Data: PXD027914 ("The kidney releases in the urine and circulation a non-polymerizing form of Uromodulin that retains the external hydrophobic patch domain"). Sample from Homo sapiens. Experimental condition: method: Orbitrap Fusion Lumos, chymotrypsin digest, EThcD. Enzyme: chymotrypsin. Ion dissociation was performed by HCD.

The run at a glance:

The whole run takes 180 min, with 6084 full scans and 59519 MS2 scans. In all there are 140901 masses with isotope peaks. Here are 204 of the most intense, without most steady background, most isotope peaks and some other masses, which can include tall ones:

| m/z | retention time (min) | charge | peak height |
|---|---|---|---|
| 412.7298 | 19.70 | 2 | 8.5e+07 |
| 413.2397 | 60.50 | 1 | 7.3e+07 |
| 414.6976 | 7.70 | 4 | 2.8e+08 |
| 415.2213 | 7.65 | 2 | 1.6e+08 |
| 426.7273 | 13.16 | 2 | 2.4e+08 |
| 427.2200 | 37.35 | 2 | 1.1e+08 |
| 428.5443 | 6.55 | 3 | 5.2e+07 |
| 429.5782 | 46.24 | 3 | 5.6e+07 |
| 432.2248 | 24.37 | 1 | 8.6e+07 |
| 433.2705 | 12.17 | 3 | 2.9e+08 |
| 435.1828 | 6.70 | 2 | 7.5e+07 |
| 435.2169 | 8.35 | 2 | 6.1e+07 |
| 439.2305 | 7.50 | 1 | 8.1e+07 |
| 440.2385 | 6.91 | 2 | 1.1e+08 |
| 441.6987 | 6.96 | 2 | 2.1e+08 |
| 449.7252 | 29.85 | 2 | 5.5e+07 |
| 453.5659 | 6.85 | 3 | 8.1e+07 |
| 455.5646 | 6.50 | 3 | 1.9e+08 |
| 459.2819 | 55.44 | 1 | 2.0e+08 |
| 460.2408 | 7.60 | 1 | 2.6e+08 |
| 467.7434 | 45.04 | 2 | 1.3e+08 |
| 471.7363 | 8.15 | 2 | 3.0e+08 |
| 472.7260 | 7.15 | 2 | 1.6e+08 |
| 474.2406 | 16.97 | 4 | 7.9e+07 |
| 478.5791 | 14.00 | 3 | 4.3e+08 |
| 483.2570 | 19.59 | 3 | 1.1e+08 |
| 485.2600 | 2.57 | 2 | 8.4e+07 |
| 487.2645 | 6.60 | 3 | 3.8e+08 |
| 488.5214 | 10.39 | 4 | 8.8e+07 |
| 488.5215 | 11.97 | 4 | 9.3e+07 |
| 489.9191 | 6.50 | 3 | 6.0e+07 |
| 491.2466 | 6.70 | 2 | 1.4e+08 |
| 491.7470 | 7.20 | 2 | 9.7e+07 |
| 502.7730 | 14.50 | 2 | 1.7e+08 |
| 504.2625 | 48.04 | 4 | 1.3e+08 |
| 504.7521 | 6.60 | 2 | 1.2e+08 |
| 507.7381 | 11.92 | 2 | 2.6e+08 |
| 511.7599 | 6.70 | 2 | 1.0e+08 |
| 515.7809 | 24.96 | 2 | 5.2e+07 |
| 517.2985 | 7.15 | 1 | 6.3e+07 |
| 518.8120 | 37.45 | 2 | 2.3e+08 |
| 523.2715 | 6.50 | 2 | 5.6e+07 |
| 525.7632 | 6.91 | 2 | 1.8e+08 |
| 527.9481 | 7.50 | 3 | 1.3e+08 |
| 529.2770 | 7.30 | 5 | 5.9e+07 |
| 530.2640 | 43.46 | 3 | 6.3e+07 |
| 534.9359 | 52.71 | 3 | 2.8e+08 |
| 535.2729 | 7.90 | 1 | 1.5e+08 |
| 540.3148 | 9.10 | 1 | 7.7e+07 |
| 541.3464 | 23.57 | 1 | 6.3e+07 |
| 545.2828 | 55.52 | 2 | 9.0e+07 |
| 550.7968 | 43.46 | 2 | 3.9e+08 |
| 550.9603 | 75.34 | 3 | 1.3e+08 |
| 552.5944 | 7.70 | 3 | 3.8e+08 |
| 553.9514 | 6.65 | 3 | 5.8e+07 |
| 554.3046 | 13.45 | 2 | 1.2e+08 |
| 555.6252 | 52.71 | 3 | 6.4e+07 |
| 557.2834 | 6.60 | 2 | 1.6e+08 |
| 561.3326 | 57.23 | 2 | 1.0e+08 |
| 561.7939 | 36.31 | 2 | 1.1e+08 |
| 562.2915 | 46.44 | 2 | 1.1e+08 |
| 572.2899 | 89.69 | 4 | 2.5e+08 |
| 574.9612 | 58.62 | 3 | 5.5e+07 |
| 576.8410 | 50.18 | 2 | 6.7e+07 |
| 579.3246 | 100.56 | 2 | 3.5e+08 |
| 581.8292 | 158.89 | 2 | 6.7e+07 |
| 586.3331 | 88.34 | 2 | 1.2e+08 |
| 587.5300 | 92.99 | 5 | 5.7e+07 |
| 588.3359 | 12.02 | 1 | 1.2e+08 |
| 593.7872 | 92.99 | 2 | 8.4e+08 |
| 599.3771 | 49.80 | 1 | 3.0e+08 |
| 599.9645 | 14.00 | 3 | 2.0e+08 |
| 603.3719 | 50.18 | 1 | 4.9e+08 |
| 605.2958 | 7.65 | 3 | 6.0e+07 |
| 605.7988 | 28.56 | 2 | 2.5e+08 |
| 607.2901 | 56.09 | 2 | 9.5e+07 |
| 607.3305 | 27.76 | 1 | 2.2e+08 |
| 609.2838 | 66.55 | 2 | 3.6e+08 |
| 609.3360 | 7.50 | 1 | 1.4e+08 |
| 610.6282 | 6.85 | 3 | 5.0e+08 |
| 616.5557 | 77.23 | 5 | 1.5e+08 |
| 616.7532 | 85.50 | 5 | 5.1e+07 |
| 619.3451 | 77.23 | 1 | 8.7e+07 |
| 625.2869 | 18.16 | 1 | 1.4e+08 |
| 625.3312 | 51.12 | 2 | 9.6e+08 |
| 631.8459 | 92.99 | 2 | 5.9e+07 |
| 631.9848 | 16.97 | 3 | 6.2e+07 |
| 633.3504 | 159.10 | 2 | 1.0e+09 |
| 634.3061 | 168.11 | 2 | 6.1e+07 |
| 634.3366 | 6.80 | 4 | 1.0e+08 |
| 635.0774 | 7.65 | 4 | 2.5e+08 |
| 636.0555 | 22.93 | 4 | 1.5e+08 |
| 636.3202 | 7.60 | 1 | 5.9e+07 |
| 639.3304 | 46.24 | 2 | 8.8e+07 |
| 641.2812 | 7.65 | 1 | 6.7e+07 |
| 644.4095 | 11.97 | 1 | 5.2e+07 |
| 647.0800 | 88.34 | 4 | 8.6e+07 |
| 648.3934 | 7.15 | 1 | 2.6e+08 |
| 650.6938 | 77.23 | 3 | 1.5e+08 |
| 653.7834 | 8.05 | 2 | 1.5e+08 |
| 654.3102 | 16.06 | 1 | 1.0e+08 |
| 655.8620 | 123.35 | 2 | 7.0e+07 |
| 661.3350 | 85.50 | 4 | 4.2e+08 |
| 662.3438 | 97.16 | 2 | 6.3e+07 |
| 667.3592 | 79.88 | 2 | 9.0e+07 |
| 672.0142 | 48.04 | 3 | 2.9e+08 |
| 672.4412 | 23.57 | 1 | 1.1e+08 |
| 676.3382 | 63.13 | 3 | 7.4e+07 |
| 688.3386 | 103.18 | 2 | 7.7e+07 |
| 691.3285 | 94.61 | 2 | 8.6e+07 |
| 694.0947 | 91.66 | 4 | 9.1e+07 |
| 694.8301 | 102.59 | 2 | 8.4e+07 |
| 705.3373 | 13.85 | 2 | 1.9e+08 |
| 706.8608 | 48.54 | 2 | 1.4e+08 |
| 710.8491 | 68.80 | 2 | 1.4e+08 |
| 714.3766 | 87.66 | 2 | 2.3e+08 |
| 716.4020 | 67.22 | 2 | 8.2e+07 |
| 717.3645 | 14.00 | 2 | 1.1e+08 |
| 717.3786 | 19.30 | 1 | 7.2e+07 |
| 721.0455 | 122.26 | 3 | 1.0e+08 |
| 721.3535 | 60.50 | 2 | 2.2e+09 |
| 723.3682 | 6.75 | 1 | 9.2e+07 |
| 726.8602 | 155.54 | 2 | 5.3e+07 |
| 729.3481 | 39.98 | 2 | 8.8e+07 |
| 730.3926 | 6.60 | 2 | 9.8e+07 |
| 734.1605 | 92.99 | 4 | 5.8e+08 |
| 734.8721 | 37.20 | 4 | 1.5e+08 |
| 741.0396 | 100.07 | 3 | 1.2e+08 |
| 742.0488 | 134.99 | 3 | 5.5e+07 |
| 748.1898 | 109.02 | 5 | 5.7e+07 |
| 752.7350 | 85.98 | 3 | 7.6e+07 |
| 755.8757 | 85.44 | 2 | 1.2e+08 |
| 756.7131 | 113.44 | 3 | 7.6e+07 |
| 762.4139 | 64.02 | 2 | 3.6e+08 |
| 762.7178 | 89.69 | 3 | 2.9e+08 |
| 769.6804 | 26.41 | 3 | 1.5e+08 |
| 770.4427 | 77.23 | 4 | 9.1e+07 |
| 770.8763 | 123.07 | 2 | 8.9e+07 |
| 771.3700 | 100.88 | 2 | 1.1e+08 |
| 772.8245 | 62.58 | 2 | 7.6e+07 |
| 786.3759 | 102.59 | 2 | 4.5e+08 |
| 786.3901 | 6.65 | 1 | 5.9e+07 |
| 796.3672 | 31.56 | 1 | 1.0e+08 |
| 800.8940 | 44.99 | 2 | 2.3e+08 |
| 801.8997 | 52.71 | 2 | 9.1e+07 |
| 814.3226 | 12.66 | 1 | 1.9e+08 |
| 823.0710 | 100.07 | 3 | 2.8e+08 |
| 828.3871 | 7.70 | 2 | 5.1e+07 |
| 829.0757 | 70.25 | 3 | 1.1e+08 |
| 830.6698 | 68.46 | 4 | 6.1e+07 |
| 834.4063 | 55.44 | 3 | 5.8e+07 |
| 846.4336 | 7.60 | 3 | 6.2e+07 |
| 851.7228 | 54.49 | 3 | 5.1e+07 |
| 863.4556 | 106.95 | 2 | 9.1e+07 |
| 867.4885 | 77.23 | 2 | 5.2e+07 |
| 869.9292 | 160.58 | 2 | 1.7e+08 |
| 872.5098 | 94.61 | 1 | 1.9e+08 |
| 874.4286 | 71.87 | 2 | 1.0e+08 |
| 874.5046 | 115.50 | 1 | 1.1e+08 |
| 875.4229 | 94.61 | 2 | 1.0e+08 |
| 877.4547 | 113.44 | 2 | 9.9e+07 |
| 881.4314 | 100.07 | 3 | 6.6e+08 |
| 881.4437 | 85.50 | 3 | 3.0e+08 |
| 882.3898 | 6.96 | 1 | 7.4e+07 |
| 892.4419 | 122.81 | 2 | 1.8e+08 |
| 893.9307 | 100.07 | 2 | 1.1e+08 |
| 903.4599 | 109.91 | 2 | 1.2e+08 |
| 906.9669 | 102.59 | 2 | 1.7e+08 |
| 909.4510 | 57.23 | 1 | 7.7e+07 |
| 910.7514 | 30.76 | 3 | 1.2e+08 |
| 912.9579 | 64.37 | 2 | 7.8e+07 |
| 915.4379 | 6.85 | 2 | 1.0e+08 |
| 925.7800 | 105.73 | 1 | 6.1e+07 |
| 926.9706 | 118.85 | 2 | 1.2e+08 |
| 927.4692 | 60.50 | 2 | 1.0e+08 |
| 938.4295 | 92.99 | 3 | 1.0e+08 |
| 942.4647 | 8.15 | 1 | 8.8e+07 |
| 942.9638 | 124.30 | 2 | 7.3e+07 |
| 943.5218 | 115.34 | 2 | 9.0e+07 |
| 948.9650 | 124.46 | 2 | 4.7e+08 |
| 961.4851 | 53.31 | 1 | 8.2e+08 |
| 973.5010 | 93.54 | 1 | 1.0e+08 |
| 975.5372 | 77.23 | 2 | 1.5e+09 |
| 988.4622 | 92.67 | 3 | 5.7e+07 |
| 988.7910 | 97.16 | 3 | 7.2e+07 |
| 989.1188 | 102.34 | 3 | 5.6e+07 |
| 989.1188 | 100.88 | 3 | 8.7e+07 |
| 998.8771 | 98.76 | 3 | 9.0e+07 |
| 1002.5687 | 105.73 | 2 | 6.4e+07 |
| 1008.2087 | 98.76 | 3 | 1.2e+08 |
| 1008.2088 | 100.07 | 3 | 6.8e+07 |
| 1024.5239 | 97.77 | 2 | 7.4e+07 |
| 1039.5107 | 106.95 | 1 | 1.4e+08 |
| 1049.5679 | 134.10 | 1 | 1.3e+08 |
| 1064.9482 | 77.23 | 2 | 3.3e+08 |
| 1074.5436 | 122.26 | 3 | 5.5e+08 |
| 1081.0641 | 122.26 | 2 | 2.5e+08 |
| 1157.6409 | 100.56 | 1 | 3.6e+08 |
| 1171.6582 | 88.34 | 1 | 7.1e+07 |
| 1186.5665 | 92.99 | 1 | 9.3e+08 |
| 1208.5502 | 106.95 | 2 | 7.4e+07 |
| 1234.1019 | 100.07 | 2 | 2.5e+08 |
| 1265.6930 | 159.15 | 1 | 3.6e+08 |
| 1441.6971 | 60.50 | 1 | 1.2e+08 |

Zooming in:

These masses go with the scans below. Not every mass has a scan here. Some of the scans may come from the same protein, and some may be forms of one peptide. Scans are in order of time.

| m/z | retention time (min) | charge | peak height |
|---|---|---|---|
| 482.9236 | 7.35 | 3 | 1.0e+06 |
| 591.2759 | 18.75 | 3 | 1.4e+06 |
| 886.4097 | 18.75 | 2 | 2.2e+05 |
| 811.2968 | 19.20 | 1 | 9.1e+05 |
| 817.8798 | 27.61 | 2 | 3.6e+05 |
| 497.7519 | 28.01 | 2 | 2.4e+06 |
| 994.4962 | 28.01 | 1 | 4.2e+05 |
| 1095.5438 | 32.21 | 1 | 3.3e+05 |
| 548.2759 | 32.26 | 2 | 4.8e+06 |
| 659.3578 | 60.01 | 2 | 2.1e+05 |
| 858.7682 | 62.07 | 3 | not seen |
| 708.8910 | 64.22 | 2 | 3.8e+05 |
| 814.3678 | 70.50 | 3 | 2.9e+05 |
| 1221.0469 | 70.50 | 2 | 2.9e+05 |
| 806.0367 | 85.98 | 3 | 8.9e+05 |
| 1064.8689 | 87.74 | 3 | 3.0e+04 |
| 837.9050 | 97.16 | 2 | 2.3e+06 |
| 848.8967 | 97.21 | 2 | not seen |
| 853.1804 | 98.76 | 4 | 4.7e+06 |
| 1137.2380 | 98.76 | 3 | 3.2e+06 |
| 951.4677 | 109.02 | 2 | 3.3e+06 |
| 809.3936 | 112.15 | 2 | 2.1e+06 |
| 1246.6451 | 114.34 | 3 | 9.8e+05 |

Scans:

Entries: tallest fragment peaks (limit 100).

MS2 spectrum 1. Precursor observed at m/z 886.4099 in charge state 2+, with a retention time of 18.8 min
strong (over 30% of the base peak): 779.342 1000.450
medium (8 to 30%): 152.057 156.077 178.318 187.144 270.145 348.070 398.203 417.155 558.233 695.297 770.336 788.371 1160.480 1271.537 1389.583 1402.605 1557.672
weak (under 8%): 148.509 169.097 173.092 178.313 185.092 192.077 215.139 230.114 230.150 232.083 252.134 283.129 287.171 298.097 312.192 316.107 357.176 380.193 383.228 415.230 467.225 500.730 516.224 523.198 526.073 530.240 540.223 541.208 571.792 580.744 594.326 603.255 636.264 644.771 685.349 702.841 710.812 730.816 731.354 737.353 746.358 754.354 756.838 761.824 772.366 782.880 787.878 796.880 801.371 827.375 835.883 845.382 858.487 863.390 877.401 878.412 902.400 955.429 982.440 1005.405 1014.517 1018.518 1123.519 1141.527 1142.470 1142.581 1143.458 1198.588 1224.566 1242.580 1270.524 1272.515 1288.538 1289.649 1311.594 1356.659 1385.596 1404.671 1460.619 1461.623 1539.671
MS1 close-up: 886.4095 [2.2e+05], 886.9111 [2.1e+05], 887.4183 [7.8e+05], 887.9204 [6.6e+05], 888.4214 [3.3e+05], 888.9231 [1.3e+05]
Ranking:
- TLPATQC(cam)PDGKSVTC(cam)H: 99%
Protein: Immunoglobulin alpha-2 heavy chain (P0DOX2) (or a close relative)
Marked peaks:
- y1, 156.077
- y2, 316.107
- y3, 417.155
- y4, 516.224
- y5, 603.255
- y6, 731.354
- y7, 788.371
- y9, 1000.450
- y9(2+), 500.730
- y10, 1160.480
- y10(2+), 580.744
- y11, 1288.538
- y11(2+), 644.771
- y12, 1389.583
- y12(2+), 695.297
- y13, 1460.619
- y13(2+), 730.816
- y14, 1557.672
- y14(2+), 779.342
- y15(2+), 835.883
- b2, 215.139
- b3, 312.192
- b4, 383.228
- b7, 772.366
- y2-H2O, 298.097
- y9-H2O, 982.440
- y10-H2O, 1142.470
- y10-NH3, 1143.458
- y11-H2O, 1270.524
- y11-NH3(2+), 636.264
- y14-H2O, 1539.671
- y14-H2O(2+), 770.336
- y15-NH3(2+), 827.375
- b6-H2O, 594.326
- b7-H2O, 754.354
- a2, 187.144
- p-H2O(2+), 877.401
- internal PA, 169.097
- internal AT, 173.092
- internal TQ, 230.114
- internal PAT-H2O, 252.134
- internal PAT, 270.145
- internal PATQ, 398.203
- internal PATQC(cam), 558.233
- y13 M+1, 1461.623

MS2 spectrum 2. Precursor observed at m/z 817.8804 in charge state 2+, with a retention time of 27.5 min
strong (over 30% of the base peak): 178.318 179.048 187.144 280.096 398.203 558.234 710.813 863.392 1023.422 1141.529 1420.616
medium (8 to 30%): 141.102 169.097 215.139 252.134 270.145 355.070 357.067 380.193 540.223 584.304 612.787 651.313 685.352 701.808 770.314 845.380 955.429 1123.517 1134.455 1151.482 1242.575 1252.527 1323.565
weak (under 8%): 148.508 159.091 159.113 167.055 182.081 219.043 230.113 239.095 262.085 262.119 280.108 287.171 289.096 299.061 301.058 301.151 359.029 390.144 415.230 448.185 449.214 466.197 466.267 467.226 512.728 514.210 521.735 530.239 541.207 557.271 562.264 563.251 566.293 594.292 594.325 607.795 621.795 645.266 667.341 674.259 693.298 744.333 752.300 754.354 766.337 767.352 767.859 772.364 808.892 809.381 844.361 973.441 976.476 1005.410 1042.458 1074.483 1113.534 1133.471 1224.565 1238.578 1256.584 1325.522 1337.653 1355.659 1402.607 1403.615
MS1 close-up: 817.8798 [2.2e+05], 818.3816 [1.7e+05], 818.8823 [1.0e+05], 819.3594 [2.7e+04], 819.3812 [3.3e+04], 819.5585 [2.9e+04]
Against scan 1, this peptide measures about 137.06 Da lighter. Recurring here: that scan's b2 and b7. Moved by the same mass: scan 1's y2 to 179.048 (y1 here), y3 to 280.096 (y2 here), y5 to 466.197 (y4 here), y6 to 594.292 (y5 here), y7 to 651.313 (y6 here).
Ranking:
- TLPATQC(cam)PDGKSVTC(cam): 99%
Protein: Immunoglobulin alpha-2 heavy chain (P0DOX2) (or a close relative)
Marked peaks:
- y1, 179.048
- y2, 280.096
- y4, 466.197
- y5, 594.292
- y6, 651.313
- y7, 766.337
- y8, 863.392
- y9, 1023.422
- y10, 1151.482
- y11, 1252.527
- y12, 1323.565
- y13, 1420.616
- y13(2+), 710.813
- y14(2+), 767.352
- b2, 215.139
- b7, 772.364
- b12, 1256.584
- b13, 1355.659
- y2-H2O, 262.085
- y4-H2O, 448.185
- y8-H2O, 845.380
- y9-H2O, 1005.410
- y10-H2O, 1133.471
- y10-NH3, 1134.455
- y13-H2O, 1402.607
- y13-H2O(2+), 701.808
- b5-H2O, 466.267
- b6-H2O, 594.325
- b7-H2O, 754.354
- b12-H2O, 1238.578
- b13-H2O, 1337.653
- a2, 187.144
- internal PA-CO, 141.102
- internal PA, 169.097
- internal TQ, 230.113
- internal PAT-H2O, 252.134
- internal PAT, 270.145
- internal QC(cam), 289.096
- internal ATQ, 301.151
- internal TQC(cam), 390.144
- internal PATQ, 398.203
- internal PATQC(cam), 558.234
- internal PDGKSV, 584.304
- y14(2+) M+1, 767.859
- y13-H2O M+1, 1403.615

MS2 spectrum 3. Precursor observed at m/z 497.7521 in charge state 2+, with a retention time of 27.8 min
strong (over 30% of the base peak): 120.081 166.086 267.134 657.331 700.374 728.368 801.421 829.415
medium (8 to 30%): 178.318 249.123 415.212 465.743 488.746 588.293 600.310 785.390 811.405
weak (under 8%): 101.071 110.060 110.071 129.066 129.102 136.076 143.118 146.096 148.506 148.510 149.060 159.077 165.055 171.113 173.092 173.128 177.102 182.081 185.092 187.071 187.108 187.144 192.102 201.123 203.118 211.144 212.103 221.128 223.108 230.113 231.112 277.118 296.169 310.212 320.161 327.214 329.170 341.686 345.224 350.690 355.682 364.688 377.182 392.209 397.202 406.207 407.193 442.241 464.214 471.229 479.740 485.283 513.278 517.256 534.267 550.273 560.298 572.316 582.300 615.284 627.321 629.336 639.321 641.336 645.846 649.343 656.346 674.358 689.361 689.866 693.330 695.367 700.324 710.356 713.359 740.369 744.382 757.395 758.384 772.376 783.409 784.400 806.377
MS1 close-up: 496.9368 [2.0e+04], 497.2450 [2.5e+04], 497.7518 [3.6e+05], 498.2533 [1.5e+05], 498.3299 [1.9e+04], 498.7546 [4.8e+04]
Ranking:
- GLRDASGATF: 99%
Protein: Immunoglobulin alpha-2 heavy chain (P0DOX2) (or a close relative)
Marked peaks:
- y1, 166.086
- y2, 267.134
- b2, 171.113
- b3, 327.214
- b4, 442.241
- b5, 513.278
- b6, 600.310
- b7, 657.331
- b7(2+), 329.170
- b8, 728.368
- b8(2+), 364.688
- b9, 829.415
- b9(2+), 415.212
- y2-H2O, 249.123
- y3-H2O, 320.161
- y4-H2O, 377.182
- y5-H2O, 464.214
- y8-H2O, 806.377
- b6-H2O, 582.300
- b7-H2O, 639.321
- b8-H2O, 710.356
- b8-H2O(2+), 355.682
- b9-H2O, 811.405
- b9-H2O(2+), 406.207
- a2, 143.118
- a5, 485.283
- a6, 572.316
- a7, 629.336
- a8, 700.374
- a9, 801.421
- p-H2O(2+), 488.746
- internal GA-CO, 101.071
- internal GA, 129.066
- internal AS, 159.077
- internal AT, 173.092
- internal DA, 187.071
- internal GAT-H2O, 212.103
- internal GAT, 230.113
- imm(F), 120.081

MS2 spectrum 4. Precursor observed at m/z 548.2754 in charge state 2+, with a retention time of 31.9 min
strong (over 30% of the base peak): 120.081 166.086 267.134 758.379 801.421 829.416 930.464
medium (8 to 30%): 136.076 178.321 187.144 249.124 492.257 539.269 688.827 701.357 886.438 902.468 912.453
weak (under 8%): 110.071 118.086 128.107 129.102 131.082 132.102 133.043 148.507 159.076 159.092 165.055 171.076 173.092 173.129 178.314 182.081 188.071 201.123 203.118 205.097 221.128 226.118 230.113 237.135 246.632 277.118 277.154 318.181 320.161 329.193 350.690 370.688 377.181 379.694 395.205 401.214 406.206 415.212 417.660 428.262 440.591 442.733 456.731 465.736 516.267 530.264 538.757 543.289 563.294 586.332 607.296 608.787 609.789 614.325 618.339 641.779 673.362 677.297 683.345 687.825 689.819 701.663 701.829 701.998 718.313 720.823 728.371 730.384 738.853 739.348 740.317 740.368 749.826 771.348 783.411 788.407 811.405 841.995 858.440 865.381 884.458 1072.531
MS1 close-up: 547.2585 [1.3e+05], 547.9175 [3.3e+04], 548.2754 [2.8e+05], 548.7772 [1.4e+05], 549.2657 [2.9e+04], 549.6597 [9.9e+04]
Relative to scan 3, this peptide measures about 101.05 Da heavier. The peaks in common include that scan's y1 and y2. Shifted by that mass: that scan's b3 to 428.262 (b4 here), b4 to 543.289 (b5 here), b5 to 614.325 (b6 here), b6 to 701.357 (b7 here), b7 to 758.379 (b8 here).
Ranking:
- TGLRDASGATF: 99%
Protein: Immunoglobulin alpha-2 heavy chain (P0DOX2) (or a close relative)
Marked peaks:
- y1, 166.086
- y2, 267.134
- b2, 159.076
- b4, 428.262
- b5, 543.289
- b6, 614.325
- b7, 701.357
- b8, 758.379
- b8(2+), 379.694
- b9, 829.416
- b9(2+), 415.212
- b10, 930.464
- b10(2+), 465.736
- y2-H2O, 249.124
- y3-H2O, 320.161
- y4-H2O, 377.181
- b7-H2O, 683.345
- b8-H2O, 740.368
- b8-H2O(2+), 370.688
- b9-H2O, 811.405
- b9-H2O(2+), 406.206
- b10-H2O, 912.453
- b10-H2O(2+), 456.731
- a2, 131.082
- a6, 586.332
- a7, 673.362
- a8, 730.384
- a9, 801.421
- a10, 902.468
- p-H2O(2+), 539.269
- internal AT, 173.092
- internal GAT, 230.113
- imm(F), 120.081

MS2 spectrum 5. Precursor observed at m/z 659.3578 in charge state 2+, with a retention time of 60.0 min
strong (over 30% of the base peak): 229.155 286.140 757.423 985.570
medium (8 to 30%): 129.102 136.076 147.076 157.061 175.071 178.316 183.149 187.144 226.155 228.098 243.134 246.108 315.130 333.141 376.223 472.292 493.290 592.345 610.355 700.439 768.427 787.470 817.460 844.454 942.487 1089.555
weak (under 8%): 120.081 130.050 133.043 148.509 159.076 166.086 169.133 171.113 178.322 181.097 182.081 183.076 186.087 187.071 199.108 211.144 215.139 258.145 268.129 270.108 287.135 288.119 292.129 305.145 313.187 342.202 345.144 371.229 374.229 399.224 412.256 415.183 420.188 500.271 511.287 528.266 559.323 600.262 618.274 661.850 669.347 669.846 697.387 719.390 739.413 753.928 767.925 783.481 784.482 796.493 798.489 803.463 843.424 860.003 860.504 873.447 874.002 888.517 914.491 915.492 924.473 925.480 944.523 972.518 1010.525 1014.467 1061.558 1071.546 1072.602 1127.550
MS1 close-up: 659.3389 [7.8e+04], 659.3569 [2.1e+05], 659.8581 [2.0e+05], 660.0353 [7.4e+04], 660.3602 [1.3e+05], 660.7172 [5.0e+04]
Ranking:
- SSASPTSPKVFPL: 99%
Protein: Immunoglobulin alpha-2 heavy chain (P0DOX2)
Marked peaks:
- y2, 229.155
- y3, 376.223
- y6, 700.439
- y7, 787.470
- y8, 888.517
- y9, 985.570
- y9(2+), 493.290
- y10, 1072.602
- b2, 175.071
- b3, 246.108
- b4, 333.141
- b7, 618.274
- b9, 843.424
- b10, 942.487
- b11, 1089.555
- y2-H2O, 211.144
- b2-H2O, 157.061
- b3-H2O, 228.098
- b4-H2O, 315.130
- b7-H2O, 600.262
- b10-H2O, 924.473
- b11-H2O, 1071.546
- a2, 147.076
- a4, 305.145
- a10, 914.491
- a11, 1061.558
- internal SA, 159.076
- internal PT-CO, 171.113
- internal PT-H2O, 181.097
- internal PT, 199.108
- internal PK, 226.155
- internal SPT-H2O, 268.129
- internal SPT, 286.140
- internal SPK, 313.187
- internal SPKV, 412.256
- internal PKVF, 472.292
- internal PTSPK, 511.287
- internal PTSPKV, 610.355
- imm(F), 120.081
- b10-H2O M+1, 925.480

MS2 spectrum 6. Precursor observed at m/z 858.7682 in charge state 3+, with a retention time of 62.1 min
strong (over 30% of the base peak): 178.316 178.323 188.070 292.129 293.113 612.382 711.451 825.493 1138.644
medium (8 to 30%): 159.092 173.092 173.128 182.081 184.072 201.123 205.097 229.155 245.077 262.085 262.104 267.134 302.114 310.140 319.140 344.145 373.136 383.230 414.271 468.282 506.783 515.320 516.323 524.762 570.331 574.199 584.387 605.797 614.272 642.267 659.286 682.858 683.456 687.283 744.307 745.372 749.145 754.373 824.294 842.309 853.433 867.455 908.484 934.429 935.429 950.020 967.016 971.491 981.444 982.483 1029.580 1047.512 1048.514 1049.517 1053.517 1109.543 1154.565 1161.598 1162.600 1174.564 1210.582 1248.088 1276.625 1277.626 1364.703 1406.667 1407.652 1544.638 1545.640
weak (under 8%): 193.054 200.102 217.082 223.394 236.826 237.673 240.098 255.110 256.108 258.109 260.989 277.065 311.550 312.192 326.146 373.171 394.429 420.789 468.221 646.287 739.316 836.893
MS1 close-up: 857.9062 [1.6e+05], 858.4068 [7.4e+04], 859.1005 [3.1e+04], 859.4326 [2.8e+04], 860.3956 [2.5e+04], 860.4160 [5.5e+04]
Ranking:
- TC(cam)TAAHPELKTPLTAN(deam)ITKSGNTF: 99%
Protein: Immunoglobulin alpha-2 heavy chain (P0DOX2) (or a close relative)
Marked peaks:
- y2, 267.134
- y7, 754.373
- y8, 867.455
- y9, 982.483
- y10, 1053.517
- y11, 1154.565
- y13, 1364.703
- y13(2+), 682.858
- y18(2+), 967.016
- b2, 262.085
- b6, 642.267
- b7, 739.316
- b9, 981.444
- b10, 1109.543
- b11, 1210.582
- b11(2+), 605.797
- a6, 614.272

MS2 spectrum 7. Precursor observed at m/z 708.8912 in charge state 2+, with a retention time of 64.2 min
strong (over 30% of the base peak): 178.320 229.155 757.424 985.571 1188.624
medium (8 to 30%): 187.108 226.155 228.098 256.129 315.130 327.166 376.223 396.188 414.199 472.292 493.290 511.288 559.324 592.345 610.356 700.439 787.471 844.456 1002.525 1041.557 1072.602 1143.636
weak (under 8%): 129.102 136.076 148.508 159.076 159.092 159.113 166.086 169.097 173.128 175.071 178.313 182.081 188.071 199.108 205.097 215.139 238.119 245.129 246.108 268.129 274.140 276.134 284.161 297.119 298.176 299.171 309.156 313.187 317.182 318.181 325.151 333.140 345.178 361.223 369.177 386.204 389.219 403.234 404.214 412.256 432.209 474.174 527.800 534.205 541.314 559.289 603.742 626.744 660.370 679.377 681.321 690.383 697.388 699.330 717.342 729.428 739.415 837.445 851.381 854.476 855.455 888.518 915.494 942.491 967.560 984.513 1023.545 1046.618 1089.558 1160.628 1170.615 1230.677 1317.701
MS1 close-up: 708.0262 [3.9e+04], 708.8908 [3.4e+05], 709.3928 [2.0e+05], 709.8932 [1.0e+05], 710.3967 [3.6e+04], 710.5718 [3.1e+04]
Compared with scan 5, this peptide measures about 99.07 Da heavier. Shared peaks include scan 5's y2, y3, y6, y7, y8, y9, y9(2+) and y10. Shifted by that mass: scan 5's b2 to 274.140 (b3 here), b3 to 345.178 (b4 here), b4 to 432.209 (b5 here), b7 to 717.342 (b8 here), b9 to 942.491 (b10 here).
Ranking:
- VSSASPTSPKVFPL: 99%
Protein: Immunoglobulin alpha-2 heavy chain (P0DOX2)
Marked peaks:
- y2, 229.155
- y3, 376.223
- y6, 700.439
- y7, 787.471
- y8, 888.518
- y9, 985.571
- y9(2+), 493.290
- y10, 1072.602
- y11, 1143.636
- y12, 1230.677
- y13, 1317.701
- b2, 187.108
- b3, 274.140
- b4, 345.178
- b5, 432.209
- b8, 717.342
- b10, 942.491
- b11, 1041.557
- b12, 1188.624
- y9-H2O, 967.560
- y10-H2O(2+), 527.800
- b2-H2O, 169.097
- b3-H2O, 256.129
- b4-H2O, 327.166
- b5-H2O, 414.199
- b8-H2O, 699.330
- b11-H2O, 1023.545
- b12-H2O, 1170.615
- a2, 159.113
- a4, 317.182
- a5, 404.214
- a12, 1160.628
- internal SA, 159.076
- internal SS, 175.071
- internal PT, 199.108
- internal PK, 226.155
- internal SSA-H2O, 228.098
- internal FP, 245.129
- internal SSA, 246.108
- internal SPK, 313.187
- internal SSAS, 333.140
- internal SPKV, 412.256
- internal PKVF, 472.292
- internal PTSPK, 511.288
- internal PTSPKV, 610.356

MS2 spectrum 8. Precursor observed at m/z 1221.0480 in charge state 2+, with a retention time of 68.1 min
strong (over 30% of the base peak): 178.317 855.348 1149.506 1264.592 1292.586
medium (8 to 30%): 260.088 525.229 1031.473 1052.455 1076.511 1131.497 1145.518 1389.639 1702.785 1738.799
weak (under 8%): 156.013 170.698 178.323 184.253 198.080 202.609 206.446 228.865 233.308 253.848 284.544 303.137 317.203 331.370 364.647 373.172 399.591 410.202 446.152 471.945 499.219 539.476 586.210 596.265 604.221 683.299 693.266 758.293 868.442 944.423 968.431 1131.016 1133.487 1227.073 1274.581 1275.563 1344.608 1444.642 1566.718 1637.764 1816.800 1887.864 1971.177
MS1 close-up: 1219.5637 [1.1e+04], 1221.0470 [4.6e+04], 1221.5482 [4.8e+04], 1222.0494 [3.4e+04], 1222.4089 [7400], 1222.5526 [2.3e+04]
Ranking:
- SESGQN(deam)VTARNFPPSQDASGDLY: 70%
- SESGQ(deam)NVTARNFPPSQDASGDLY: 20%
Protein: Immunoglobulin alpha-2 heavy chain (P0DOX2) (or a close relative)
Marked peaks for the leading candidate:
- y10, 1052.455
- y11, 1149.506
- y14, 1566.718
- y15, 1637.764
- y16, 1738.799
- b6, 604.221
- b10, 1031.473
- b11, 1145.518
- b12, 1292.586
- b13, 1389.639
- b17, 1816.800
- b18, 1887.864
- b18(2+), 944.423
- y11-H2O, 1131.497
- y18-NH3(2+), 968.431
- b6-H2O, 586.210
- b12-H2O, 1274.581
- b12-NH3, 1275.563
- a12, 1264.592
- internal SGD, 260.088
- internal SGDL, 373.172
- internal PPSQ, 410.202
- internal PPSQD, 525.229
- internal PPSQDA, 596.265

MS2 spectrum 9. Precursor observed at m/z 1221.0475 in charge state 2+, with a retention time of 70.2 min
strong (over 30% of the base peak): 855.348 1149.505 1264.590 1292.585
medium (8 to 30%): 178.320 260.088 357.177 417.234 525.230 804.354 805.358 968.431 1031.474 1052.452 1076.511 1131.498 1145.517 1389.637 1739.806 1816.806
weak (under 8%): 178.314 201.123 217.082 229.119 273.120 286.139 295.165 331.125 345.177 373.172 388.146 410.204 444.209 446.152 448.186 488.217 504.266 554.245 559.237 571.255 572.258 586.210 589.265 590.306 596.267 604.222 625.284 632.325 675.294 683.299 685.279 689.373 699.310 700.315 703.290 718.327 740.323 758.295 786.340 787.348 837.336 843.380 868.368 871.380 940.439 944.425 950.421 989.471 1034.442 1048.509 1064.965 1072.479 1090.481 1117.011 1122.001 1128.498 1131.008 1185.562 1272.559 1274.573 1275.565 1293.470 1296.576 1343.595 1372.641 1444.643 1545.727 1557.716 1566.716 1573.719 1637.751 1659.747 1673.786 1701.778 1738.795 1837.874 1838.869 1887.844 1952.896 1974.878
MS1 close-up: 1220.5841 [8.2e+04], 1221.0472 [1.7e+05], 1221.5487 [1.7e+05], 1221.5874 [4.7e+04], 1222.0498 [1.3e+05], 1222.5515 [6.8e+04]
Ranking:
- SESGQN(deam)VTARNFPPSQDASGDLY: 95%
Protein: Immunoglobulin alpha-2 heavy chain (P0DOX2) (or a close relative)
Marked peaks:
- y2, 295.165
- y5, 554.245
- y6, 625.284
- y8, 868.368
- y10, 1052.452
- y11, 1149.505
- y12, 1296.576
- y14, 1566.716
- y15, 1637.751
- y16, 1738.795
- y17, 1837.874
- y18, 1952.896
- b2, 217.082
- b6, 604.222
- b7, 703.290
- b10, 1031.474
- b11, 1145.517
- b12, 1292.585
- b13, 1389.637
- b15, 1573.719
- b16, 1701.778
- b17, 1816.806
- b18, 1887.844
- b18(2+), 944.425
- b19, 1974.878
- y10-H2O, 1034.442
- y11-H2O, 1131.498
- y18-NH3(2+), 968.431
- b6-H2O, 586.210
- b7-H2O, 685.279
- b11-NH3, 1128.498
- b12-H2O, 1274.573
- b12-NH3, 1275.565
- b21-H2O(2+), 1064.965
- b22-NH3(2+), 1122.001
- a7, 675.294
- a12, 1264.590
- a15, 1545.727
- a16, 1673.786
- internal VT, 201.123
- internal DL, 229.119
- internal SGD, 260.088
- internal SGQ, 273.120
- internal GDL, 286.139
- internal SQD, 331.125
- internal SGDL, 373.172
- internal SGQN(deam), 388.146
- internal PPSQ, 410.204
- internal QN(deam)VT, 444.209
- internal PPSQD, 525.230
- internal PPSQDA, 596.267
- y16 M+1, 1739.806
- y17 M+1, 1838.869

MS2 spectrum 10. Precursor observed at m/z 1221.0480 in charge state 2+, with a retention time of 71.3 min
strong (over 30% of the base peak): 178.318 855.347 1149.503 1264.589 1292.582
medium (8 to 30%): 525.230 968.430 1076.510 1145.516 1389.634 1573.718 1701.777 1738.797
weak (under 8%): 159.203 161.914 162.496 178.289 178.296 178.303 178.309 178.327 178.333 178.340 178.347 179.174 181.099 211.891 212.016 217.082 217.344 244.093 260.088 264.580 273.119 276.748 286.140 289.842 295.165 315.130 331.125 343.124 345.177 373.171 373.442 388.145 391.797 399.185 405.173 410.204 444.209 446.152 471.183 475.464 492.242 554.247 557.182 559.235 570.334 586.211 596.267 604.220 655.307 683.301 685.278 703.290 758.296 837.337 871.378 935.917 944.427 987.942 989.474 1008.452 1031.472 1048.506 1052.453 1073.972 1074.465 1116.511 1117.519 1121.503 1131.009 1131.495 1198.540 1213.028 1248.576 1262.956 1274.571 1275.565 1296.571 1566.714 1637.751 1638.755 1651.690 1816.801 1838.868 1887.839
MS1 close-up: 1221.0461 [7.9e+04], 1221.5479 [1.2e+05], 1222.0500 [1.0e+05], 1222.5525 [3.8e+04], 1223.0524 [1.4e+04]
The same precursor as scan 9. The peaks in common include scan 9's y2, y5, y10, y11, y12, y14, y15 and y16.
Ranking:
- SESGQN(deam)VTARNFPPSQDASGDLY: 98%
Protein: Immunoglobulin alpha-2 heavy chain (P0DOX2) (or a close relative)
Marked peaks:
- y2, 295.165
- y5, 554.247
- y10, 1052.453
- y11, 1149.503
- y12, 1296.571
- y14, 1566.714
- y15, 1637.751
- y16, 1738.797
- b2, 217.082
- b6, 604.220
- b7, 703.290
- b10, 1031.472
- b11, 1145.516
- b12, 1292.582
- b13, 1389.634
- b15, 1573.718
- b16, 1701.777
- b17, 1816.801
- b18, 1887.839
- b18(2+), 944.427
- b19(2+), 987.942
- b21(2+), 1073.972
- y11-H2O, 1131.495
- y18-NH3(2+), 968.430
- b4-H2O, 343.124
- b5-H2O, 471.183
- b6-H2O, 586.211
- b7-H2O, 685.278
- b12-H2O, 1274.571
- b12-NH3, 1275.565
- b18-NH3(2+), 935.917
- b22-H2O(2+), 1121.503
- a11, 1117.519
- a12, 1264.589
- internal QN(deam), 244.093
- internal SGD, 260.088
- internal SGQ, 273.119
- internal GDL, 286.140
- internal QDA, 315.130
- internal SQD, 331.125
- internal SGDL, 373.171
- internal SGQN(deam), 388.145
- internal PPSQ, 410.204
- internal QN(deam)VT, 444.209
- internal PPSQD, 525.230
- internal PPSQDA, 596.267
- b21(2+) M+1, 1074.465
- y15 M+1, 1638.755

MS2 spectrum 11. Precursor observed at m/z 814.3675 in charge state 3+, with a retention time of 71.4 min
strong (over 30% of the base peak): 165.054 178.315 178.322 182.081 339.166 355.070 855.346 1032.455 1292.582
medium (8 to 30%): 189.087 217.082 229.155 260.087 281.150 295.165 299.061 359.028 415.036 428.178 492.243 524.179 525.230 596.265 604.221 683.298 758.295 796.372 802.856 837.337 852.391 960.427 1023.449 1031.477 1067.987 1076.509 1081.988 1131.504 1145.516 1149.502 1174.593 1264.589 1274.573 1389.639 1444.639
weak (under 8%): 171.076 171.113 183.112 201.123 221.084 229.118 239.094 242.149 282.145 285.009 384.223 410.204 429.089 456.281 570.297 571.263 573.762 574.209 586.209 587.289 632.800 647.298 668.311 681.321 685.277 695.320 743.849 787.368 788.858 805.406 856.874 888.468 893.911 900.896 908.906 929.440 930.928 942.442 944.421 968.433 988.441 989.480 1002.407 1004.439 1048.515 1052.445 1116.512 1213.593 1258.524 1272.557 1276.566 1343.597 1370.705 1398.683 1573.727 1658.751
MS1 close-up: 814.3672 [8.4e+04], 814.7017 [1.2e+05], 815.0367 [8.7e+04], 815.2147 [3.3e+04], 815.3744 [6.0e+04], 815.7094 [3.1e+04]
The same neutral mass as scan 9, in a different charge state. The peaks in common include that scan's b11, b12, b13, b15, b18(2+), y2, y10 and y11.
Ranking:
- SESGQN(deam)VTARNFPPSQDASGDLY: 70%
- SESGQ(deam)NVTARNFPPSQDASGDLY: 25%
Protein: Immunoglobulin alpha-2 heavy chain (P0DOX2) (or a close relative)
Marked peaks for the leading candidate:
- y1, 182.081
- y2, 295.165
- y10, 1052.445
- y11, 1149.502
- b2, 217.082
- b6, 604.221
- b10, 1031.477
- b11, 1145.516
- b12, 1292.582
- b13, 1389.639
- b13(2+), 695.320
- b14(2+), 743.849
- b15, 1573.727
- b15(2+), 787.368
- b17(2+), 908.906
- b18(2+), 944.421
- y11-H2O, 1131.504
- y18-NH3(2+), 968.433
- b6-H2O, 586.209
- b7-H2O, 685.277
- b12-H2O, 1274.573
- a2, 189.087
- a12, 1264.589
- internal SGD, 260.087
- internal PPS, 282.145
- internal PPSQ, 410.204
- internal PSQD, 428.178
- internal PPSQD, 525.230
- internal PPSQDA, 596.265

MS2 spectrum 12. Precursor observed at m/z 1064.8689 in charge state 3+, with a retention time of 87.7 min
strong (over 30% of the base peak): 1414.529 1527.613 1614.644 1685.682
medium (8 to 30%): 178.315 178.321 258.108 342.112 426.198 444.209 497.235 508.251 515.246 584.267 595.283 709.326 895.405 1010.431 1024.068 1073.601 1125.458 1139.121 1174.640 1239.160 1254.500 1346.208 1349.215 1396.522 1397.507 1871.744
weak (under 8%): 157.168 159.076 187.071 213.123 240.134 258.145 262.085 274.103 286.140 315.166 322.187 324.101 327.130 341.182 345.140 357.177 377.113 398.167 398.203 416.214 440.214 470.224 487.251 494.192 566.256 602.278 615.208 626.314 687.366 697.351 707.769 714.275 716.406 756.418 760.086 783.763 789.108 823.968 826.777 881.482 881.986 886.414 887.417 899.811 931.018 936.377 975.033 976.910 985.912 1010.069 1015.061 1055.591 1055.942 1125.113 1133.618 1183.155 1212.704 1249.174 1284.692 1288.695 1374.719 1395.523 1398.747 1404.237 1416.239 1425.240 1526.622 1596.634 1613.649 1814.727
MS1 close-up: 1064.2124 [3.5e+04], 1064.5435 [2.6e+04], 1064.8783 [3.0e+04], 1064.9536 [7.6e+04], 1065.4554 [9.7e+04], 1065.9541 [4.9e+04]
Ranking:
- TQKTIDRLAGKPTHINVSVVM(ox)AEADGTC(cam)Y picked at isotope +1: 60%
Protein: Immunoglobulin alpha-2 heavy chain (P0DOX2), if the peptide is right
Marked peaks:
- y2, 342.112
- y5, 615.208
- b6, 687.366
- b11, 1212.704
- y2-H2O, 324.101
- b3-NH3, 341.182

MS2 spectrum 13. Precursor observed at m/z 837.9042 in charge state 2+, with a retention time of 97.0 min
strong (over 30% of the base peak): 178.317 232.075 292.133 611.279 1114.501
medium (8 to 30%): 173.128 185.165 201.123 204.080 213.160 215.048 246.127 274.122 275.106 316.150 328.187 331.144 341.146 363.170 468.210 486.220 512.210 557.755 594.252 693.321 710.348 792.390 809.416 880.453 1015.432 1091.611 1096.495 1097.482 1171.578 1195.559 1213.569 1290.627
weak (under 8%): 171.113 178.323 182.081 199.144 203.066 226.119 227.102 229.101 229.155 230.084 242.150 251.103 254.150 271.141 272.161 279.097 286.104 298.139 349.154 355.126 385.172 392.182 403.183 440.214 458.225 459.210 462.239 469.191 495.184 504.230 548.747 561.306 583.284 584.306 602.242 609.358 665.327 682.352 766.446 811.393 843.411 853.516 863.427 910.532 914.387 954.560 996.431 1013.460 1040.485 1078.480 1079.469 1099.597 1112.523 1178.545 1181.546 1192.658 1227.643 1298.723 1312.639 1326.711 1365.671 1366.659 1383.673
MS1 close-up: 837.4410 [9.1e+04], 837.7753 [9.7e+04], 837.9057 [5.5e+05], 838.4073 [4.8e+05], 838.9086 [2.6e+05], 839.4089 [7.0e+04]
Ranking:
- SLDSTPQDGNVVVAC(cam)L: 99%
Protein: Immunoglobulin alpha-2 heavy chain (P0DOX2) (or a close relative)
Marked peaks:
- y2, 292.133
- y3, 363.170
- y4, 462.239
- y5, 561.306
- y11, 1171.578
- b2, 201.123
- b3, 316.150
- b4, 403.183
- b5, 504.230
- b10, 1015.432
- b11, 1114.501
- b12, 1213.569
- b13, 1312.639
- b14, 1383.673
- y2-H2O, 274.122
- b3-H2O, 298.139
- b4-H2O, 385.172
- b5-H2O, 486.220
- b11-H2O, 1096.495
- b11-NH3, 1097.482
- b12-H2O, 1195.559
- b14-H2O, 1365.671
- b14-NH3, 1366.659
- a2, 173.128
- internal GNV, 271.141
- internal VAC(cam), 331.144
- internal PQD, 341.146
- internal PQDGN, 512.210
- internal PQDGNV, 611.279

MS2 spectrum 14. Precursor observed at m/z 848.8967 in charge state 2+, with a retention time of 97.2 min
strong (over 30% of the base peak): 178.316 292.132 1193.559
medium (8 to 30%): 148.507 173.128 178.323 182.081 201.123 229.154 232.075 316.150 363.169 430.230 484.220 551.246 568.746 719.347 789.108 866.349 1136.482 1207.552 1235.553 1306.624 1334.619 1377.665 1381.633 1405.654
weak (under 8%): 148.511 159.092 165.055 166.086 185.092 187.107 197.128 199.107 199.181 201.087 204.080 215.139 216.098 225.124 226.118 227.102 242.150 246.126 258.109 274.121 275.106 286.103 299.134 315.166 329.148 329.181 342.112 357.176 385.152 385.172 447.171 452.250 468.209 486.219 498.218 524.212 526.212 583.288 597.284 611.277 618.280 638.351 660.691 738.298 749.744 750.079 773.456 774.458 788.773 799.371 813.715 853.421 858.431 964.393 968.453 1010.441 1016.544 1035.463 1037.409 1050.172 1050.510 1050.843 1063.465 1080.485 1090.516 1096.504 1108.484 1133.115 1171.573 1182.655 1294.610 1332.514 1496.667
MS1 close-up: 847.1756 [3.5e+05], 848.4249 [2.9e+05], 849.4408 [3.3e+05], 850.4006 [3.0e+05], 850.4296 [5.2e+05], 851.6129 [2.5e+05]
Relative to scan 13, this peptide measures about 21.99 Da heavier. Recurring here: scan 13's b2, b3, y2 and y3. Shifted by that mass: that scan's b10 to 1037.409, b11 to 1136.482, b12 to 1235.553, b13 to 1334.619, b14 to 1405.654.
Ranking:
- SLDSTPQDGNVVVAC(cam)L with a sodium ion in place of a proton (+21.982 Da) (unlocalised): 90%
Protein: Immunoglobulin alpha-2 heavy chain (P0DOX2) (or a close relative)
Marked peaks:
- y2, 292.132
- y3, 363.169
- y9, 968.453
- y10, 1096.504
- y11, 1193.559
- y12, 1294.610
- y13, 1381.633
- y14, 1496.667
- b2, 201.123
- b3, 316.150
- b8, 866.349
- b10, 1037.409
- b11, 1136.482
- b12, 1235.553
- b13, 1334.619
- b14, 1405.654
- y2-H2O, 274.121
- b4-H2O, 385.172
- b5-H2O, 486.219
- a2, 173.128
- a11, 1108.484
- a12, 1207.552
- a13, 1306.624
- a14, 1377.665

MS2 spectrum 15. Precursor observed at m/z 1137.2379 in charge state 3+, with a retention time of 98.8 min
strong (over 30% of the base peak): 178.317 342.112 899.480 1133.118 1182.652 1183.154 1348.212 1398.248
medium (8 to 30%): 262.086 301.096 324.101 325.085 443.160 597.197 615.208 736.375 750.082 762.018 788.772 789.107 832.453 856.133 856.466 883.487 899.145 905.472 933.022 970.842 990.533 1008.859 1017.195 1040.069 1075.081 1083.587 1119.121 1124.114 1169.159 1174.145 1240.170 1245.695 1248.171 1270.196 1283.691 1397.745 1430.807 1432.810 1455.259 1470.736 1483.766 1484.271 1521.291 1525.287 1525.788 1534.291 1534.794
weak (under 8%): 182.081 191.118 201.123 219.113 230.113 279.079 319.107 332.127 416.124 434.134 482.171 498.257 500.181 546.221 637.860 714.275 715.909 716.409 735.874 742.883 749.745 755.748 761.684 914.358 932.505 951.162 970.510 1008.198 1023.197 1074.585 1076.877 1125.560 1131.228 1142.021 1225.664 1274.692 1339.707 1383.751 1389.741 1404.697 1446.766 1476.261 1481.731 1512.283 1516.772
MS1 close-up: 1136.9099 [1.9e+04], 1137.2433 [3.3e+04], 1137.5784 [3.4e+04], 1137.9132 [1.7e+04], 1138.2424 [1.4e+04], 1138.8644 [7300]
Ranking:
- AFTQKTIDRLAGKPTHINVSVVM(ox)AEADGTC(cam)Y: 90%
Protein: Immunoglobulin alpha-2 heavy chain (P0DOX2)
Marked peaks:
- y1, 182.081
- y2, 342.112
- y3, 443.160
- y4, 500.181
- y5, 615.208
- y27(2+), 1481.731
- b2, 219.113
- b8, 905.472
- b11, 1245.695
- b13, 1430.807
- b13(2+), 715.909
- b16(2+), 883.487
- b26(2+), 1398.248
- b28(2+), 1484.271
- b29(2+), 1534.794
- y2-H2O, 324.101
- y4-H2O, 482.171
- y5-H2O, 597.197
- b26-NH3(2+), 1389.741
- b27-H2O(2+), 1446.766
- b29-H2O(2+), 1525.788
- a2, 191.118
- p-H2O(3+), 1131.228
- internal GTC(cam)-H2O, 301.096
- internal GTC(cam), 319.107
- internal DGTC(cam), 434.134
- b13(2+) M+1, 716.409

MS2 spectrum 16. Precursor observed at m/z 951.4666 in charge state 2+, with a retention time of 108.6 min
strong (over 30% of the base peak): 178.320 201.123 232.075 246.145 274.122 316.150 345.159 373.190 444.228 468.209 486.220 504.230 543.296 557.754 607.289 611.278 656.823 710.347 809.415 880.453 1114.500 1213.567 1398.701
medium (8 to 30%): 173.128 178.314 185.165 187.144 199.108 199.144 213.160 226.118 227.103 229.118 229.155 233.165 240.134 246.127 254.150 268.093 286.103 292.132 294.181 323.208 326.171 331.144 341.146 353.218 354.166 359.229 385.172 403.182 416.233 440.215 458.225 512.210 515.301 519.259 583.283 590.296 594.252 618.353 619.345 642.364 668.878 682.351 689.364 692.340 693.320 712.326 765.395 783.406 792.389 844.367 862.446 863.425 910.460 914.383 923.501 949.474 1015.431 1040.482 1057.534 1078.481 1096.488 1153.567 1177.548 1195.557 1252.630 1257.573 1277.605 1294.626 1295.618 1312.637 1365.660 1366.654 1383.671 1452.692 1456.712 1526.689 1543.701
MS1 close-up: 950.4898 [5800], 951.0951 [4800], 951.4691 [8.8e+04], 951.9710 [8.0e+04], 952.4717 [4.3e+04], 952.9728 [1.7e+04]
Compared with scan 13, this peptide measures about 227.12 Da heavier. Recurring here: that scan's b3, b4, b5, b10, b11, b12, b13 and b14. Moved by the same mass: that scan's y2 to 519.259 (y4 here), y3 to 590.296 (y5 here), y4 to 689.364 (y6 here), y11 to 1398.701 (y13 here).
Ranking:
- SLDSTPQDGNVVVAC(cam)LVQ: 99%
Protein: Immunoglobulin alpha-2 heavy chain (P0DOX2) (or a close relative)
Marked peaks:
- y2, 246.145
- y3, 359.229
- y4, 519.259
- y5, 590.296
- y6, 689.364
- y13, 1398.701
- b2, 201.123
- b3, 316.150
- b4, 403.182
- b5, 504.230
- b8, 844.367
- b10, 1015.431
- b11, 1114.500
- b12, 1213.567
- b13, 1312.637
- b14, 1383.671
- b15, 1543.701
- y2-NH3, 229.118
- b4-H2O, 385.172
- b5-H2O, 486.220
- b11-H2O, 1096.488
- b12-H2O, 1195.557
- b13-H2O, 1294.626
- b13-NH3, 1295.618
- b14-H2O, 1365.660
- b14-NH3, 1366.654
- b15-NH3, 1526.689
- a2, 173.128
- internal VAC(cam), 331.144
- internal PQD, 341.146
- internal AC(cam)L, 345.159
- internal C(cam)LV, 373.190
- internal VAC(cam)L, 444.228
- internal PQDGN, 512.210
- internal PQDGNV, 611.278

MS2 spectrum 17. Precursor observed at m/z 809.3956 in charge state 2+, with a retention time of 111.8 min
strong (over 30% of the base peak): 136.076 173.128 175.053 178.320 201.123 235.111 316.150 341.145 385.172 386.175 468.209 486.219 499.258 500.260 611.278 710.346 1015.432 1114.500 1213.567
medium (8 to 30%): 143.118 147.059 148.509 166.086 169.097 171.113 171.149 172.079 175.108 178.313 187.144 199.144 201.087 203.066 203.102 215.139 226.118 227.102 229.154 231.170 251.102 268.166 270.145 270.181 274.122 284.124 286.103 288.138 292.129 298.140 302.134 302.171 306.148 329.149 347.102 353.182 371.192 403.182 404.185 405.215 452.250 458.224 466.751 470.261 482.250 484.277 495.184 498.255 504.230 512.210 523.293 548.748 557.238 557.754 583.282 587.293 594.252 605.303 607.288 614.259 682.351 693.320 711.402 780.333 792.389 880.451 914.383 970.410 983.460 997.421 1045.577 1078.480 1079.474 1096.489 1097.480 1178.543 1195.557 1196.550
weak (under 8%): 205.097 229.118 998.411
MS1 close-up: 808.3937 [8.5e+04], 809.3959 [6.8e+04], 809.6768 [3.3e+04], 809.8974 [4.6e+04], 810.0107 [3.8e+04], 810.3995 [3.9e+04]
Relative to scan 13, this peptide measures about 57.02 Da lighter. Recurring here: that scan's b2, b3, b4, b5, b10, b11 and b12. Shifted by that mass: that scan's y2 to 235.111, y3 to 306.148, y4 to 405.215.
Ranking:
- SLDSTPQDGNVVVACL: 99%
Protein: Immunoglobulin alpha-2 heavy chain (P0DOX2) (or a close relative)
Marked peaks:
- y2, 235.111
- y3, 306.148
- y4, 405.215
- b2, 201.123
- b3, 316.150
- b4, 403.182
- b5, 504.230
- b10, 1015.432
- b11, 1114.500
- b12, 1213.567
- y3-H2O, 288.138
- b3-H2O, 298.140
- b4-H2O, 385.172
- b5-H2O, 486.219
- b10-H2O, 997.421
- b10-NH3, 998.411
- b11-H2O, 1096.489
- b11-NH3, 1097.480
- b12-H2O, 1195.557
- b12-NH3, 1196.550
- a2, 173.128
- internal VVA, 270.181
- internal VAC, 274.122
- internal PQD, 341.145
- internal PQDGN, 512.210
- internal PQDGNV, 611.278

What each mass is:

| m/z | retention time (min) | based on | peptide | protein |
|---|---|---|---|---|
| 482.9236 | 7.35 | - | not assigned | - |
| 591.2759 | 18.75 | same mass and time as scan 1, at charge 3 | TLPATQC(cam)PDGKSVTC(cam)H | Immunoglobulin alpha-2 heavy chain (P0DOX2) (or a close relative) |
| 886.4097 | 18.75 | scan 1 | TLPATQC(cam)PDGKSVTC(cam)H | Immunoglobulin alpha-2 heavy chain (P0DOX2) (or a close relative) |
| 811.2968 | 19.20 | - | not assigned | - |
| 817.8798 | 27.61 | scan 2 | TLPATQC(cam)PDGKSVTC(cam) | Immunoglobulin alpha-2 heavy chain (P0DOX2) (or a close relative) |
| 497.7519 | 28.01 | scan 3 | GLRDASGATF | Immunoglobulin alpha-2 heavy chain (P0DOX2) (or a close relative) |
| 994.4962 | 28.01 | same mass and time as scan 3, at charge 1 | GLRDASGATF | Immunoglobulin alpha-2 heavy chain (P0DOX2) (or a close relative) |
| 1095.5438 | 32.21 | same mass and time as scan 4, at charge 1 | TGLRDASGATF | Immunoglobulin alpha-2 heavy chain (P0DOX2) (or a close relative) |
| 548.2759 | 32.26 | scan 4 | TGLRDASGATF | Immunoglobulin alpha-2 heavy chain (P0DOX2) (or a close relative) |
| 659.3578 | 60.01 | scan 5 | SSASPTSPKVFPL | Immunoglobulin alpha-2 heavy chain (P0DOX2) |
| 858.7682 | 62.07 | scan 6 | TC(cam)TAAHPELKTPLTAN(deam)ITKSGNTF | Immunoglobulin alpha-2 heavy chain (P0DOX2) (or a close relative) |
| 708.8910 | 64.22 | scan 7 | VSSASPTSPKVFPL | Immunoglobulin alpha-2 heavy chain (P0DOX2) |
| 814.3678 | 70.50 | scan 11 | SESGQN(deam)VTARNFPPSQDASGDLY (site uncertain) | Immunoglobulin alpha-2 heavy chain (P0DOX2) (or a close relative) |
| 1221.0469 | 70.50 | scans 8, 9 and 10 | SESGQN(deam)VTARNFPPSQDASGDLY | Immunoglobulin alpha-2 heavy chain (P0DOX2) (or a close relative) |
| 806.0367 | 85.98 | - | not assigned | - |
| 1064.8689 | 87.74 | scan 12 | TQKTIDRLAGKPTHINVSVVM(ox)AEADGTC(cam)Y picked at isotope +1 (uncertain) | Immunoglobulin alpha-2 heavy chain (P0DOX2), if the peptide is right |
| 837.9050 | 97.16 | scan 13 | SLDSTPQDGNVVVAC(cam)L | Immunoglobulin alpha-2 heavy chain (P0DOX2) (or a close relative) |
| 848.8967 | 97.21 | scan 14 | SLDSTPQDGNVVVAC(cam)L with a sodium ion in place of a proton (+21.982 Da) (unlocalised) | Immunoglobulin alpha-2 heavy chain (P0DOX2) (or a close relative) |
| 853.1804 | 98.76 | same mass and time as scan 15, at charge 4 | AFTQKTIDRLAGKPTHINVSVVM(ox)AEADGTC(cam)Y | Immunoglobulin alpha-2 heavy chain (P0DOX2) |
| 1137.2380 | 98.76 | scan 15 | AFTQKTIDRLAGKPTHINVSVVM(ox)AEADGTC(cam)Y | Immunoglobulin alpha-2 heavy chain (P0DOX2) |
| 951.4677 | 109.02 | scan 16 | SLDSTPQDGNVVVAC(cam)LVQ | Immunoglobulin alpha-2 heavy chain (P0DOX2) (or a close relative) |
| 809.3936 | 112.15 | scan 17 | SLDSTPQDGNVVVACL | Immunoglobulin alpha-2 heavy chain (P0DOX2) (or a close relative) |
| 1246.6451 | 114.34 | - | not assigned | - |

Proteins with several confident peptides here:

- Scans 1, 2, 3, 4, 5, 6, 7, 8, 9, 10, 11, 13, 14, 15, 16 and 17: 11 peptides of Immunoglobulin alpha-2 heavy chain (P0DOX2). These scans cover residues 113-144, 157-179, 186-201, 252-262, 305-328 and 425-455 of its 455 residues. 8 of the peptides could also come from a close relative. Scan 12 may belong here too.